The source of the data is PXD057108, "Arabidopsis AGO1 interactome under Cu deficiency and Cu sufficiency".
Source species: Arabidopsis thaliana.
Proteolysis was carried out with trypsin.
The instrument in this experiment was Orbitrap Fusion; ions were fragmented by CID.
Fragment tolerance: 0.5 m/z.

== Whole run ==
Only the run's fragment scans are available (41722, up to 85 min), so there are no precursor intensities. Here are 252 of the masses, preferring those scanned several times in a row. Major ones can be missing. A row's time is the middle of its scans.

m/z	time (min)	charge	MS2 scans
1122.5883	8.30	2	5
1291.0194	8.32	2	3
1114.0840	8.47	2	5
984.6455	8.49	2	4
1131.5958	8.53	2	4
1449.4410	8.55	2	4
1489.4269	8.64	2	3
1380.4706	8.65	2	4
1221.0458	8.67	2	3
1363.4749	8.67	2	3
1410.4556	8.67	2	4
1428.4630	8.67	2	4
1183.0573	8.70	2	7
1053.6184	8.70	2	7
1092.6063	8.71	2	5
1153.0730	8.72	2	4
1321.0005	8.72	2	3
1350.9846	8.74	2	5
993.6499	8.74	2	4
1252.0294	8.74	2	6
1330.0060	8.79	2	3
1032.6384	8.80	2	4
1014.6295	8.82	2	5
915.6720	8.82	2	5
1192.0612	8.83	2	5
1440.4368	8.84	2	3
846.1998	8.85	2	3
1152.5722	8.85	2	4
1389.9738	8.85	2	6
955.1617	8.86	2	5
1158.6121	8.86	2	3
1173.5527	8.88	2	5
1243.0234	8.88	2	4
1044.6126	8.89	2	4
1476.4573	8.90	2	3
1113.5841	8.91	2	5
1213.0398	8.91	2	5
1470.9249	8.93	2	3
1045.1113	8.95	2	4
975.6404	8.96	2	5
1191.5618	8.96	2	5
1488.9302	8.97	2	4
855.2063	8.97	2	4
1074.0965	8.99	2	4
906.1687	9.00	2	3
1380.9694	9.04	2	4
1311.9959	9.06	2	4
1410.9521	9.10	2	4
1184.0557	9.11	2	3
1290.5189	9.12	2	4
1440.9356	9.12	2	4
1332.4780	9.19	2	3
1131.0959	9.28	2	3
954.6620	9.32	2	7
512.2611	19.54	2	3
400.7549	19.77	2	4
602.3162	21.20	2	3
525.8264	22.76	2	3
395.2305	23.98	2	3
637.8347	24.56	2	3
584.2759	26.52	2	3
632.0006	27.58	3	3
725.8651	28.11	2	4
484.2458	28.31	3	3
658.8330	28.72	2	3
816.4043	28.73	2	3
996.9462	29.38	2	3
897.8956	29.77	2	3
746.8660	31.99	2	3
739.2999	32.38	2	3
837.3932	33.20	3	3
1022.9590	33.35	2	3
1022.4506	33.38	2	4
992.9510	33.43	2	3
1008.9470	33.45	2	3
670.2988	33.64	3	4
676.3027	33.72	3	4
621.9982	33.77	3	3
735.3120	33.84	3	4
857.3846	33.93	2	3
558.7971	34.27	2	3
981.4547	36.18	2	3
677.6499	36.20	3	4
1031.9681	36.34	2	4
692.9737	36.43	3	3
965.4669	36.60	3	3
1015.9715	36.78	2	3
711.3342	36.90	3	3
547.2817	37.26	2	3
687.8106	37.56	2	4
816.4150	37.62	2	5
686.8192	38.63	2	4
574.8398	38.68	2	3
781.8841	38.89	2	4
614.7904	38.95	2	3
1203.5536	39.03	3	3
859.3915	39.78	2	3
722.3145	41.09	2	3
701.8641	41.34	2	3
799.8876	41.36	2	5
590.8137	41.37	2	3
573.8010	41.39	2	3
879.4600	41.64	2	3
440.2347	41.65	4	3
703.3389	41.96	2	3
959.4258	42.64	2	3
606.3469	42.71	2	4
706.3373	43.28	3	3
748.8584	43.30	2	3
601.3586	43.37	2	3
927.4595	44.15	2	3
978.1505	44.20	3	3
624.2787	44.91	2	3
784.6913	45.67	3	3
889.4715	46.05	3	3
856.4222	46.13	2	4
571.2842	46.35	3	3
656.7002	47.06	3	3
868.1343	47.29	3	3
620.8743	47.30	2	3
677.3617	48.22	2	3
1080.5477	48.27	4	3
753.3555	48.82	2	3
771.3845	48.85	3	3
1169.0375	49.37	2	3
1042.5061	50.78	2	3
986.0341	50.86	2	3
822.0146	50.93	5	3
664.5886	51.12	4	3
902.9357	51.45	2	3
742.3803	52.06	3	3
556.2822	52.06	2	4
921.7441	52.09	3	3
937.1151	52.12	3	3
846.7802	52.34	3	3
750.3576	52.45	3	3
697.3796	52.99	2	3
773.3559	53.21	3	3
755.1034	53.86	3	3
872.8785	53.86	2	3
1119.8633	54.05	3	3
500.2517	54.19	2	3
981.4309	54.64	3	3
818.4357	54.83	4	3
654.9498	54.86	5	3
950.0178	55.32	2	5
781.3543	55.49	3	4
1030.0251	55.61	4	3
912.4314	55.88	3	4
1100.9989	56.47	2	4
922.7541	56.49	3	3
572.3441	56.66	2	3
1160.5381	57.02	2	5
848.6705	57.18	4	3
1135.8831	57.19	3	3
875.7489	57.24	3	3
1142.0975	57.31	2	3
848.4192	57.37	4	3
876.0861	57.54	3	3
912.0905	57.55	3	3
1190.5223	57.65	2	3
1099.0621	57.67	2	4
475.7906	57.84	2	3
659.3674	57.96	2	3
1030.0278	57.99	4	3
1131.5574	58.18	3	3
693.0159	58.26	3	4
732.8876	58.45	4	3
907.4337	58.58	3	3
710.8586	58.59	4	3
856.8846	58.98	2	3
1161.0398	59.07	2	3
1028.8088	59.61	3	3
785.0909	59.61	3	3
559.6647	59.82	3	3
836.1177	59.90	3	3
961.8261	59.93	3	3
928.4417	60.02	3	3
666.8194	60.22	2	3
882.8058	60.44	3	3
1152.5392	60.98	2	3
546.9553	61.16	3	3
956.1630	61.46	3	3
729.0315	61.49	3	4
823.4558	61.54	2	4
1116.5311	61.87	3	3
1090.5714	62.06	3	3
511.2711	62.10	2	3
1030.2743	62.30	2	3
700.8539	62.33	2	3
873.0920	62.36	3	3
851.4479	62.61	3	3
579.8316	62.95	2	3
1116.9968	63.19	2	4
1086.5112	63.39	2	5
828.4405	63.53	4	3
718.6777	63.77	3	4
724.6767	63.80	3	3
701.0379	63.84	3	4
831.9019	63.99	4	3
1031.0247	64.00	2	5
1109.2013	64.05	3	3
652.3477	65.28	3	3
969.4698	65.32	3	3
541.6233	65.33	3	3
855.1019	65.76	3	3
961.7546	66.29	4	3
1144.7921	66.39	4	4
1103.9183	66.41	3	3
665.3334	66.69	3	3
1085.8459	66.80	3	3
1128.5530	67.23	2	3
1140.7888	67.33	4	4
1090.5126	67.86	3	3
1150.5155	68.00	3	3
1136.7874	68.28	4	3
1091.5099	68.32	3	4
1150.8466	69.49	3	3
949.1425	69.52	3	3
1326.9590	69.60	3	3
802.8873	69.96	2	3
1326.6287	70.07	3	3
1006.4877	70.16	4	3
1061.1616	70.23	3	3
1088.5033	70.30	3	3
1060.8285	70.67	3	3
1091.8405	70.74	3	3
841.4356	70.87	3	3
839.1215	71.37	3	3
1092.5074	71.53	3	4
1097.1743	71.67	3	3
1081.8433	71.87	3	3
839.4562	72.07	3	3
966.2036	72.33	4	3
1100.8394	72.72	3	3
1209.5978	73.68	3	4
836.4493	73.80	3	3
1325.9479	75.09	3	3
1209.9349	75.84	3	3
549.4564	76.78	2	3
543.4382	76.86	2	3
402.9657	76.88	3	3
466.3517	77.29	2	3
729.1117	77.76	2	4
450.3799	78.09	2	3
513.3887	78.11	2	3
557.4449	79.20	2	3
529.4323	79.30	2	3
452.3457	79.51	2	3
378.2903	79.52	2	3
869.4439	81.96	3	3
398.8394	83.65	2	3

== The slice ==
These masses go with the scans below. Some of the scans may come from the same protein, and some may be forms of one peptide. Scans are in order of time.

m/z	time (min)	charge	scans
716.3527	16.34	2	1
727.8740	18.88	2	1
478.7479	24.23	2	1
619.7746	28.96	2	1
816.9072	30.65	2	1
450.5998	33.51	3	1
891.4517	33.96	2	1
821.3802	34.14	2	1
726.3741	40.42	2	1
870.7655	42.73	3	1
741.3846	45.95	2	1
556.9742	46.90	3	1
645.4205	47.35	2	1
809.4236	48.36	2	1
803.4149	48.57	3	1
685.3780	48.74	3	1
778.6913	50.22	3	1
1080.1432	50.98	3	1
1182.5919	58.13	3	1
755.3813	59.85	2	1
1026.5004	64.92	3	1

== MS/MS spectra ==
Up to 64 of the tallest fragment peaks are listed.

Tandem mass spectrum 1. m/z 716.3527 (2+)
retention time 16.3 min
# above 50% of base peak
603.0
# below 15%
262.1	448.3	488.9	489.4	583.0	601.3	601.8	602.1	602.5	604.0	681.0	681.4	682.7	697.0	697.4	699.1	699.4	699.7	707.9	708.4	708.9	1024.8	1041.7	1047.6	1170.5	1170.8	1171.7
Ion assignments:
- 262.1: y2+
Call: RVENNSNQVESR - 90%

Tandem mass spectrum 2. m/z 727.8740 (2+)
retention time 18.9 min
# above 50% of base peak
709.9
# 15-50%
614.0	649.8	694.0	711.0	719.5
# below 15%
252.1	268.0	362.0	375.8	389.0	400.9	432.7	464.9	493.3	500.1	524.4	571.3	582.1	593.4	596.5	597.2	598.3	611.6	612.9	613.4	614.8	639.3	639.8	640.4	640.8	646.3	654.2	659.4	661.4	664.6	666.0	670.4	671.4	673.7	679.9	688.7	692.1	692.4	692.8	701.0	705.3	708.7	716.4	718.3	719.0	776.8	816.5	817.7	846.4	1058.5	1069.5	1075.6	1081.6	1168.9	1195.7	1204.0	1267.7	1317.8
Ion assignments:
- 252.1: b2+
- 524.4: b5+
- 639.3: b6+
- 659.4: y12++
- 688.7: y6+
- 719.0: prec-H2O++
- 816.5: y7+
- 817.7: y7+ M+1
- 1075.6: y10+
- 1081.6: b10+
- 1195.7: b11+
- 1317.8: y12+
Call: HNQGSDKNSINLK - 99%

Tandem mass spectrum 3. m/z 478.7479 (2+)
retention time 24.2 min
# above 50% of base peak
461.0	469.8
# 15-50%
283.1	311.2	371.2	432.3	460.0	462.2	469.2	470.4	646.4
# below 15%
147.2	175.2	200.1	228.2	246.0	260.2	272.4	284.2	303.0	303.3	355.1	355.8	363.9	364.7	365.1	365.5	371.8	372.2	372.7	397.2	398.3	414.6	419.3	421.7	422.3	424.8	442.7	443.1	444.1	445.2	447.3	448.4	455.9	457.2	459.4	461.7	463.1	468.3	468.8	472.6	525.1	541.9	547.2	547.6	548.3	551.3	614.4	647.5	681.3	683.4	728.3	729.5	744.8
Ion assignments:
- 147.2: y1+
- 283.1: a2+
- 303.3: y2+
- 311.2: b2+
- 432.3: y3+
- 469.8: prec-H2O++
- 525.1: b4+
- 547.2: y4+
- 646.4: y5+
- 647.5: y5+ M+1
Call: YFVDERK - 99%

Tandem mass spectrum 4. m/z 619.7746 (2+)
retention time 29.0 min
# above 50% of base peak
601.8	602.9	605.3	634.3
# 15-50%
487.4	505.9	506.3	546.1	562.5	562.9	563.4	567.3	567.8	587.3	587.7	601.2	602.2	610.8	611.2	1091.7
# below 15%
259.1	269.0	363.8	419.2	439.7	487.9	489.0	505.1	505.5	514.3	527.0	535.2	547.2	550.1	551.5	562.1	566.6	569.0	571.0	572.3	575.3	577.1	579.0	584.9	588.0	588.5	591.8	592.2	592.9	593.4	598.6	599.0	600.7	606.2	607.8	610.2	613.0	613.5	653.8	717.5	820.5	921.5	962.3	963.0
Ion assignments:
- 259.1: y2-H2O+
- 419.2: y4+ or b4+
- 506.3: b5+
- 547.2: y5+
- 587.3: b6-H2O+
- 605.3: b6+
- 606.2: b6+ M+1
- 610.8: prec-H2O++
- 634.3: y6+
- 921.5: y9+
- 962.3: b10+
Call: STETSVSQAAEE - 99%

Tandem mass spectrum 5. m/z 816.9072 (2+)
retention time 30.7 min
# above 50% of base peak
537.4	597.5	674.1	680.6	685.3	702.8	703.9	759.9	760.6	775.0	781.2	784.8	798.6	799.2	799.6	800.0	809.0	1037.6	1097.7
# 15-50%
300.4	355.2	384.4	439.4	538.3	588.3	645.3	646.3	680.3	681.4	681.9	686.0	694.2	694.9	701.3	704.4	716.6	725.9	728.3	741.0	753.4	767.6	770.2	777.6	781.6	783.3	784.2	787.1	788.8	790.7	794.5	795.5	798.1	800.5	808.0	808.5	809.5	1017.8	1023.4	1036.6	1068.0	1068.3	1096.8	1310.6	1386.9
Ion assignments:
- 537.4: y4+
- 538.3: y4+ M+1
- 597.5: b5+
- 808.0: prec-H2O++
- 1036.6: y9+
Call: TREPLPESADAYQR - 60%

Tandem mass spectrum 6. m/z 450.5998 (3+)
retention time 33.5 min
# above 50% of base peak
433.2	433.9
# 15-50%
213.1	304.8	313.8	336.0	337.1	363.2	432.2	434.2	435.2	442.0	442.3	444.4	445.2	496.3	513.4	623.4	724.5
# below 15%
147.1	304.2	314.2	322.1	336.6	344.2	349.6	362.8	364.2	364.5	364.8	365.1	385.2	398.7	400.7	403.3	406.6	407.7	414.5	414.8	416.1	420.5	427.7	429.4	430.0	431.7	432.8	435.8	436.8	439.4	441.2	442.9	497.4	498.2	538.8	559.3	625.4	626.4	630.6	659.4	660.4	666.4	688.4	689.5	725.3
Ion assignments:
- 147.1: y1+
- 314.2: b5++
- 362.8: y6++
- 385.2: b3+
- 496.3: y4+
- 497.4: y4+ M+1
- 513.4: b4+
- 625.4: y5+
Call: RIDKLVEYSVK - 99%

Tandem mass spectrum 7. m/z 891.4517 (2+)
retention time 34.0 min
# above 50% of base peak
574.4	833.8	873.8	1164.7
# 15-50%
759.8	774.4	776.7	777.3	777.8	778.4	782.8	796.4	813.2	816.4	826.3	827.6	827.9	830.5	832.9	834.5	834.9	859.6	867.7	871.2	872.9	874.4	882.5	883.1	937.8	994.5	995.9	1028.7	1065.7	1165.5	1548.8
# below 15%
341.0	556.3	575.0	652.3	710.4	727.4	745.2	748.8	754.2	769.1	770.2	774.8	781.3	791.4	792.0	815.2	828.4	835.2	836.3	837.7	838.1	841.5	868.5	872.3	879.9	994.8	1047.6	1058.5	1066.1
Ion assignments:
- 574.4: y5+
- 774.4: y7+
- 834.5: y16++
- 882.5: prec-H2O++
- 937.8: y8+
- 994.5: y9+
- 1047.6: y10-H2O+
- 1065.7: y10+
- 1164.7: y11+
- 1165.5: y11+ M+1
- 1548.8: b15+
Call: NSETSVVAGYTVPKDSK - 99%

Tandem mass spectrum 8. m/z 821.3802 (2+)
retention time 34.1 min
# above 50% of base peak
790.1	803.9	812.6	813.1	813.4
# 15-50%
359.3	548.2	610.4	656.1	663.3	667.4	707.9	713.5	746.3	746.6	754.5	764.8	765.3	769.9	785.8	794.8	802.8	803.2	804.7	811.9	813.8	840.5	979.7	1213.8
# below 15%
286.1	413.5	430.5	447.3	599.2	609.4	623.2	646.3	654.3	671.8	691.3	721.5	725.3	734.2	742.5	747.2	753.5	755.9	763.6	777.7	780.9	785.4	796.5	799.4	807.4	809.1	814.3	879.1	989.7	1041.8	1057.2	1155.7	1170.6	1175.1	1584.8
Ion assignments:
- 359.3: y3+
- 609.4: y5+
- 663.3: y14++
- 753.5: y7+
- 785.4: b9-NH3+
- 812.6: prec-H2O++
- 840.5: y8+
- 1155.7: y12+
Call: SNDIGGGNSSGSYSLAR - 99%

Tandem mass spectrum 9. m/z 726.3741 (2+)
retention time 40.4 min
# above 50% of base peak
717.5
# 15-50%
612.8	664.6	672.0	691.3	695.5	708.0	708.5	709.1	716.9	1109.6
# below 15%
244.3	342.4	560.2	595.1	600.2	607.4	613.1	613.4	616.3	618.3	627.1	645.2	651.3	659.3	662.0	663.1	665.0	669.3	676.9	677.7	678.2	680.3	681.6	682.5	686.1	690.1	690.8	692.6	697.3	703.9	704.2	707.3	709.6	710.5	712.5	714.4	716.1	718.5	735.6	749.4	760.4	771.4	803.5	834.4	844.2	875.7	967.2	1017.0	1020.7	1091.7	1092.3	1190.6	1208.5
Against scan 7, the neutral mass is about 330.16 Da lighter. Moved by the same mass: that scan's y5+ to 244.3 (y2+ here), y8+ to 607.4 (y5+ here), y9+ to 664.6 (y6+ here), y10+ to 735.6 (y7+ here), y11+ to 834.4 (y8+ here).
Ion assignments:
- 244.3: y2+
- 600.2: b6-H2O+
- 607.4: y5+
- 618.3: b6+
- 664.6: y6+
- 716.9: prec-H2O++
- 735.6: y7+
- 760.4: a8+
- 771.4: b8-NH3+
- 834.4: y8+
- 1020.7: y10+
- 1091.7: b11-H2O+
- 1109.6: b11+
- 1190.6: b12-H2O+
- 1208.5: b12+
Call: NSETSVVAGYTVPK - 99%

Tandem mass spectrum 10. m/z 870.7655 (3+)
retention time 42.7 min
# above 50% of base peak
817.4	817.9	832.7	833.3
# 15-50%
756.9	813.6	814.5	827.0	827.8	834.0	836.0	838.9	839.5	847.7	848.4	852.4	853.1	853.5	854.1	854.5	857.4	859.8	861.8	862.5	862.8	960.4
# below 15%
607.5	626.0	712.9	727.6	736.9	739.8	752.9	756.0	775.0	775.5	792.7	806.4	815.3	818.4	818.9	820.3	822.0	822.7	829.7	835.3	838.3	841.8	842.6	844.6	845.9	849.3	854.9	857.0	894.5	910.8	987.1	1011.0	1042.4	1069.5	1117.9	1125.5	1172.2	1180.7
Ion assignments: -
Call: no reliable match

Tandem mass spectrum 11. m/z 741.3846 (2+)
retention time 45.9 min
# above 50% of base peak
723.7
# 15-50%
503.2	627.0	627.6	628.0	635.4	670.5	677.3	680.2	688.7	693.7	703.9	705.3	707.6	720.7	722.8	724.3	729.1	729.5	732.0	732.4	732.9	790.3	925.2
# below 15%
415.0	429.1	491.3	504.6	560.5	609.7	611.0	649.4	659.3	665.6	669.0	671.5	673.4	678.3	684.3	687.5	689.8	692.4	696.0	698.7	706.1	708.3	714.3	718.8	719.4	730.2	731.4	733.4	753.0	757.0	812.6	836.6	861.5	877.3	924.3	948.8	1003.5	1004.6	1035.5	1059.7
Ion assignments:
- 491.3: y4+
- 677.3: y6+
- 678.3: y6+ M+1
- 692.4: b7+
- 732.4: prec-H2O++
- 790.3: y7+
- 861.5: y8+
- 1035.5: y10+
Call: LVFSSSALGETTNR - 99%

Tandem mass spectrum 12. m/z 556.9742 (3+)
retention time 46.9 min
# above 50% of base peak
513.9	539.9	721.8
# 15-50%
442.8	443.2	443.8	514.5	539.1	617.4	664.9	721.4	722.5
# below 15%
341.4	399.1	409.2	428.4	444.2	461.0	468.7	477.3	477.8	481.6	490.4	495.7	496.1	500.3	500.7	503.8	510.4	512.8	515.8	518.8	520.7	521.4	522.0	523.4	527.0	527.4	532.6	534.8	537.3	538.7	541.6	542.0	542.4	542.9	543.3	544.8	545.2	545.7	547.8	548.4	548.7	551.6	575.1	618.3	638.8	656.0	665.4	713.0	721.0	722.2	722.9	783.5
Ion assignments:
- 341.4: b3+
- 513.9: y10-H2O++
- 527.0: b10++
- 617.4: y6+
- 618.3: y6+ M+1
- 664.9: y13++
- 721.8: y14++
Call: NLINAVRDGVGLENGK - 85%

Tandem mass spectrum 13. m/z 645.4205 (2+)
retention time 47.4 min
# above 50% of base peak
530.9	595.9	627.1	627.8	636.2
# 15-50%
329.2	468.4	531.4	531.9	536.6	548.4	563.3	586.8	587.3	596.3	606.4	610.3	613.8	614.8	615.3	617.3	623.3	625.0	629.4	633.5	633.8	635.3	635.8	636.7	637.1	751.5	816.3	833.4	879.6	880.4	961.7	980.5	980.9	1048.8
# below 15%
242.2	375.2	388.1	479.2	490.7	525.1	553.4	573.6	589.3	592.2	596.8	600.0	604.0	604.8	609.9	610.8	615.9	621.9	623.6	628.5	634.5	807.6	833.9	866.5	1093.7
Ion assignments:
- 242.2: b2+
- 329.2: b3+
- 468.4: y4+
- 525.1: y10++
- 636.2: prec-H2O++
- 751.5: y7+
- 961.7: y9+
- 1048.8: y10+
Call: LKSPLVAIPVPR - 80%; or LKSPLVALPVPR - 10%

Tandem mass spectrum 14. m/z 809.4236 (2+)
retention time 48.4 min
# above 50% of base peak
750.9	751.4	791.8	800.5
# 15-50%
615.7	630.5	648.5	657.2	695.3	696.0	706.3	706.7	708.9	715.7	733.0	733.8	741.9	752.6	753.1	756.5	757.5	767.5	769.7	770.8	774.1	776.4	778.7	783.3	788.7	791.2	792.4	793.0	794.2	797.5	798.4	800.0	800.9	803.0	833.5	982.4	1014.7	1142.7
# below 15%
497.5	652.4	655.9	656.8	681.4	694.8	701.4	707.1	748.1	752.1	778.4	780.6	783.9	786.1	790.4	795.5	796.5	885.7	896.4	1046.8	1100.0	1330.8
Ion assignments:
- 701.4: b7+
- 750.9: b15++
- 800.5: prec-H2O++
- 1014.7: b10+
- 1142.7: b11+
- 1330.8: b13+
Call: DGITGKEALEQSTVAV - 99%

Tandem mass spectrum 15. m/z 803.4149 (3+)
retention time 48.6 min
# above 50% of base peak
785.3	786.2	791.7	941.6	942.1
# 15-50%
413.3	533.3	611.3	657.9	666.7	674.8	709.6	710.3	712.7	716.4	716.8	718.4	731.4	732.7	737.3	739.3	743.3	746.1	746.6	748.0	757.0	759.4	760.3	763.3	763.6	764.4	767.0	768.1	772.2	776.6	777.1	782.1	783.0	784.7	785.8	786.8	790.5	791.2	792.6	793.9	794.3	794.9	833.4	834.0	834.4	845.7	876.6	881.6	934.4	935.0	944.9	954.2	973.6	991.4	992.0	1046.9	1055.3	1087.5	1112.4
Ion assignments:
- 533.3: y5+
- 763.3: y7+
- 776.6: y14++
- 833.4: y15++
- 934.4: y17++
- 991.4: y18++
- 1055.3: y19++
Call: GKLQLSDNRDGFSLIDDTAVSR at M+1 - 45%; or GKLQLSDN(deam)RDGFSLIDDTAVSR - 25%

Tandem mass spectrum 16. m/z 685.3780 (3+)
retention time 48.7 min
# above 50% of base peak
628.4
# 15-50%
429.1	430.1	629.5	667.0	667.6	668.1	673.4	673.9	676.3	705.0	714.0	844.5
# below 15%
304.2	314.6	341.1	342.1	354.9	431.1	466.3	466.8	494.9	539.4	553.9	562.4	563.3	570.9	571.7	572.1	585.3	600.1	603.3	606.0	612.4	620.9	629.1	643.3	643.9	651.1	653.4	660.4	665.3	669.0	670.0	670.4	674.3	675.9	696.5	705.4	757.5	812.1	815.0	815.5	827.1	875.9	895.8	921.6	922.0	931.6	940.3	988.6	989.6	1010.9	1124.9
Ion assignments:
- 304.2: y2+
- 466.3: y8++
- 539.4: b5+
- 562.4: b10++
- 606.0: b11++
- 628.4: y5+
- 667.6: b6+
- 705.0: b13-H2O++
- 714.0: b13++
- 757.5: y6+
- 815.0: y14++
- 844.5: y7+
- 895.8: b8+
- 922.0: y16++
- 931.6: y8+
Call: LVNVLKVEDISSEPQVER - 50%; or LVNVIKVEDISSEPQVER - 50%

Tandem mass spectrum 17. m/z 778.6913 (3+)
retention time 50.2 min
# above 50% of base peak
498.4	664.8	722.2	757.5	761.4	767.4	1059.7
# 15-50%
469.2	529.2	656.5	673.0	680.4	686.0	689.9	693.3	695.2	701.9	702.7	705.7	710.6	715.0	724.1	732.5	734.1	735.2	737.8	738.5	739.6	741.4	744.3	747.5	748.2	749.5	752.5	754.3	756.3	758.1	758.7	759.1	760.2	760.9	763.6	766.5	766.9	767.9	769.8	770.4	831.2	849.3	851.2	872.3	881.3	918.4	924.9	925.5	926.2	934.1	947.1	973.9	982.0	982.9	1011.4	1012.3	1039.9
Ion assignments:
- 469.2: b4-NH3+
- 695.2: y5+
- 701.9: y12++
- 737.8: y13++
- 752.5: y6+
- 881.3: y7+
- 924.9: y16++
- 982.0: y17++
- 1039.9: y18++
Call: QKDNPDYAFLFGGEGHGYYR - 99%

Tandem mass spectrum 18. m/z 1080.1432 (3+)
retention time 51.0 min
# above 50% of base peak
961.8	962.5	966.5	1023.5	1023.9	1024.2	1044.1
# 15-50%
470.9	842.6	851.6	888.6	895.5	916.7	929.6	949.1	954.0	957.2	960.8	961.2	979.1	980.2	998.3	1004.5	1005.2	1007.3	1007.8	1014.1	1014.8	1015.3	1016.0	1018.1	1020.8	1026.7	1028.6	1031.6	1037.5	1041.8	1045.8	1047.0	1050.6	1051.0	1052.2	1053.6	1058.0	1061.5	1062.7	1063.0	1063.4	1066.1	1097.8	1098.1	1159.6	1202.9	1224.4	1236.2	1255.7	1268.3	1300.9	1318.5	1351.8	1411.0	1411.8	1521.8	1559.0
Ion assignments:
- 998.3: b10+
- 1007.8: b21++
- 1058.0: b22++
- 1063.4: y22++
- 1255.7: y26++
- 1411.0: b28++
- 1411.8: y14+
Call: NNNNNASIVGDGIDDVTGGADTM(ox)IQGEMKTGGG - 25%; or NNNNNASIVGDGIDDVTGGADTMIQGEM(ox)KTGGG - 20%; or MTYYEDLAEMYVGDDVSPDFYGWVFPK at M+1 - 5%

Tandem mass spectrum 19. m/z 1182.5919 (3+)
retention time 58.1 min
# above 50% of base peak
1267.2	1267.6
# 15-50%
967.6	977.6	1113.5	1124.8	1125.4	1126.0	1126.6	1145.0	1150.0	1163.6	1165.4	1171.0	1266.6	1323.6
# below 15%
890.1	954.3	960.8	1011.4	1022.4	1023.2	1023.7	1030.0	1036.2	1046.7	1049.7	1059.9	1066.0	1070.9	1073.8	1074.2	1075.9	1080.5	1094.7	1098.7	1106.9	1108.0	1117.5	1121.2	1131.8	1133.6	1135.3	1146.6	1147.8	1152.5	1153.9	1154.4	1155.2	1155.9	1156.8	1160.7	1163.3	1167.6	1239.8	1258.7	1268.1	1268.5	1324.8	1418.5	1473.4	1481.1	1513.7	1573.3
Ion assignments:
- 967.6: y19++
- 1145.0: y34+++
- 1267.2: y24++
- 1323.6: y25++
- 1473.4: y29++
- 1573.3: y31++
Call: LSLSSLGGNAIPQFNIPN(deam)GAGTVAGEHPYGEHPSR - 40%; or LSLSSLGGNAIPQ(deam)FNIPNGAGTVAGEHPYGEHPSR - 5%

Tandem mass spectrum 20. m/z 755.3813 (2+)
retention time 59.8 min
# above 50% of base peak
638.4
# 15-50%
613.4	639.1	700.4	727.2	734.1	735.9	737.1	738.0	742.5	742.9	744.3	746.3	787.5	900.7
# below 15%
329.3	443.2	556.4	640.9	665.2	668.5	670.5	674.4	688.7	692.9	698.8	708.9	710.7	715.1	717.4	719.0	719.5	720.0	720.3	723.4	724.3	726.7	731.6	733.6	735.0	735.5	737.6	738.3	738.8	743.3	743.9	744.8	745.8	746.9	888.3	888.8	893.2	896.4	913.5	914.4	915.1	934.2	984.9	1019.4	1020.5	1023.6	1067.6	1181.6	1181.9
Ion assignments:
- 329.3: y3+
- 443.2: y4+
- 556.4: y5+
- 613.4: y6+
- 638.4: y12++
- 700.4: y7+
- 723.4: b6+
- 746.3: prec-H2O++
- 787.5: y8+
- 1067.6: b10+
- 1181.6: b11+
Call: FSPMFLSSGLNPGR - 99%

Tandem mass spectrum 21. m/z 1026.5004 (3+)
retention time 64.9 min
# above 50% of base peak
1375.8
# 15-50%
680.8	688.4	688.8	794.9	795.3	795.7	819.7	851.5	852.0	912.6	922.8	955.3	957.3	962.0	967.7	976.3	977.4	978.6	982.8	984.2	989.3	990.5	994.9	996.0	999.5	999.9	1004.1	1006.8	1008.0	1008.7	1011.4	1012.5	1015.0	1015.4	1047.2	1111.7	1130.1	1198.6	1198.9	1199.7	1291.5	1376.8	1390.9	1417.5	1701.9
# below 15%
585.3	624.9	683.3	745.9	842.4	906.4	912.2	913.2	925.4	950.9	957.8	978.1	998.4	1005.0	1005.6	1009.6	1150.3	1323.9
Ion assignments:
- 585.3: y5+
- 680.8: b11++
- 688.4: y13++
- 795.3: b13++
- 819.7: y7+
- 851.5: b14++
- 1375.8: y13+
- 1376.8: y13+ M+1
- 1417.5: b25++
- 1701.9: b14+
Call: SGYFNEKLEEYVEIPSDSGISFNVQPK at M+1 - 45%; or SGYFN(deam)EKLEEYVEIPSDSGISFNVQPK - 10%

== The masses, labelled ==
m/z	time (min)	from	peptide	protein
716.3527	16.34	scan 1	RVENNSNQVESR	ML5
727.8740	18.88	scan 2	HNQGSDKNSINLK	SCPL29
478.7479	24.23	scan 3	YFVDERK	CYP73A5
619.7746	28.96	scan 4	STETSVSQAAEE	MIC10
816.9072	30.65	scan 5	TREPLPESADAYQR (uncertain)	SNAP33, if the peptide is right
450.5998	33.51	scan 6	RIDKLVEYSVK	SWAP1
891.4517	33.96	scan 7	NSETSVVAGYTVPKDSK	CYP706A1
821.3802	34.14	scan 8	SNDIGGGNSSGSYSLAR	BHLH128
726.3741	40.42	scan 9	NSETSVVAGYTVPK	CYP706A1
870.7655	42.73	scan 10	unassigned	-
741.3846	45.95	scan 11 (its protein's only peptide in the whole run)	LVFSSSALGETTNR	At1g01440 (Q6NQ63) (rests on one peptide)
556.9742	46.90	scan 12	NLINAVRDGVGLENGK	F28A21.220
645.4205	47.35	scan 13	LKSPLVAIPVPR (I or L uncertain)	CYP706A1
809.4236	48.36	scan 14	DGITGKEALEQSTVAV	F28A21.220
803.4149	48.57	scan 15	GKLQLSDNRDGFSLIDDTAVSR at M+1 (only a guess)	ML5, if the peptide is right
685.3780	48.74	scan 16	LVNVLKVEDISSEPQVER (I or L uncertain)	AHASS1
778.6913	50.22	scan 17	QKDNPDYAFLFGGEGHGYYR	SWAP1
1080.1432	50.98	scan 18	NNNNNASIVGDGIDDVTGGADTM(ox)IQGEMKTGGG (only a guess)	KNAT3, if the peptide is right
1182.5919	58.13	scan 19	LSLSSLGGNAIPQFNIPN(deam)GAGTVAGEHPYGEHPSR (only a guess)	ML5, if the peptide is right
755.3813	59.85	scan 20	FSPMFLSSGLNPGR	ML5
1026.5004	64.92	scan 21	SGYFNEKLEEYVEIPSDSGISFNVQPK at M+1 (only a guess)	PGM1 (or a close relative), if the peptide is right

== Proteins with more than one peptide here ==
- Scans 1 and 20: 2 peptides of Protein MEI2-like 5 (ML5, Q8VWF5). These scans cover residues 595-608 and 624-635 of its 800 residues. Scans 15 and 19 may belong here too.
- Scans 6 and 17: 2 peptides of SUPPRESSOR-OF-WHITE-APRICOT/SURP RNA-binding domain containing protein 1 (SWAP1, O49570). These scans cover residues 129-139 and 152-171 of its 650 residues.
- Scans 7, 9 and 13: 3 peptides of Cytochrome P450, family 706, subfamily A, polypeptide 1 (CYP706A1, F4JLY4). These scans cover residues 428-444 and 537-548 of its 557 residues.
- Scans 12 and 14: 2 peptides of Uncharacterized protein AT4g18810 (F28A21.220, Q9SN34). These scans cover residues 230-245 and 606-621 of its 621 residues.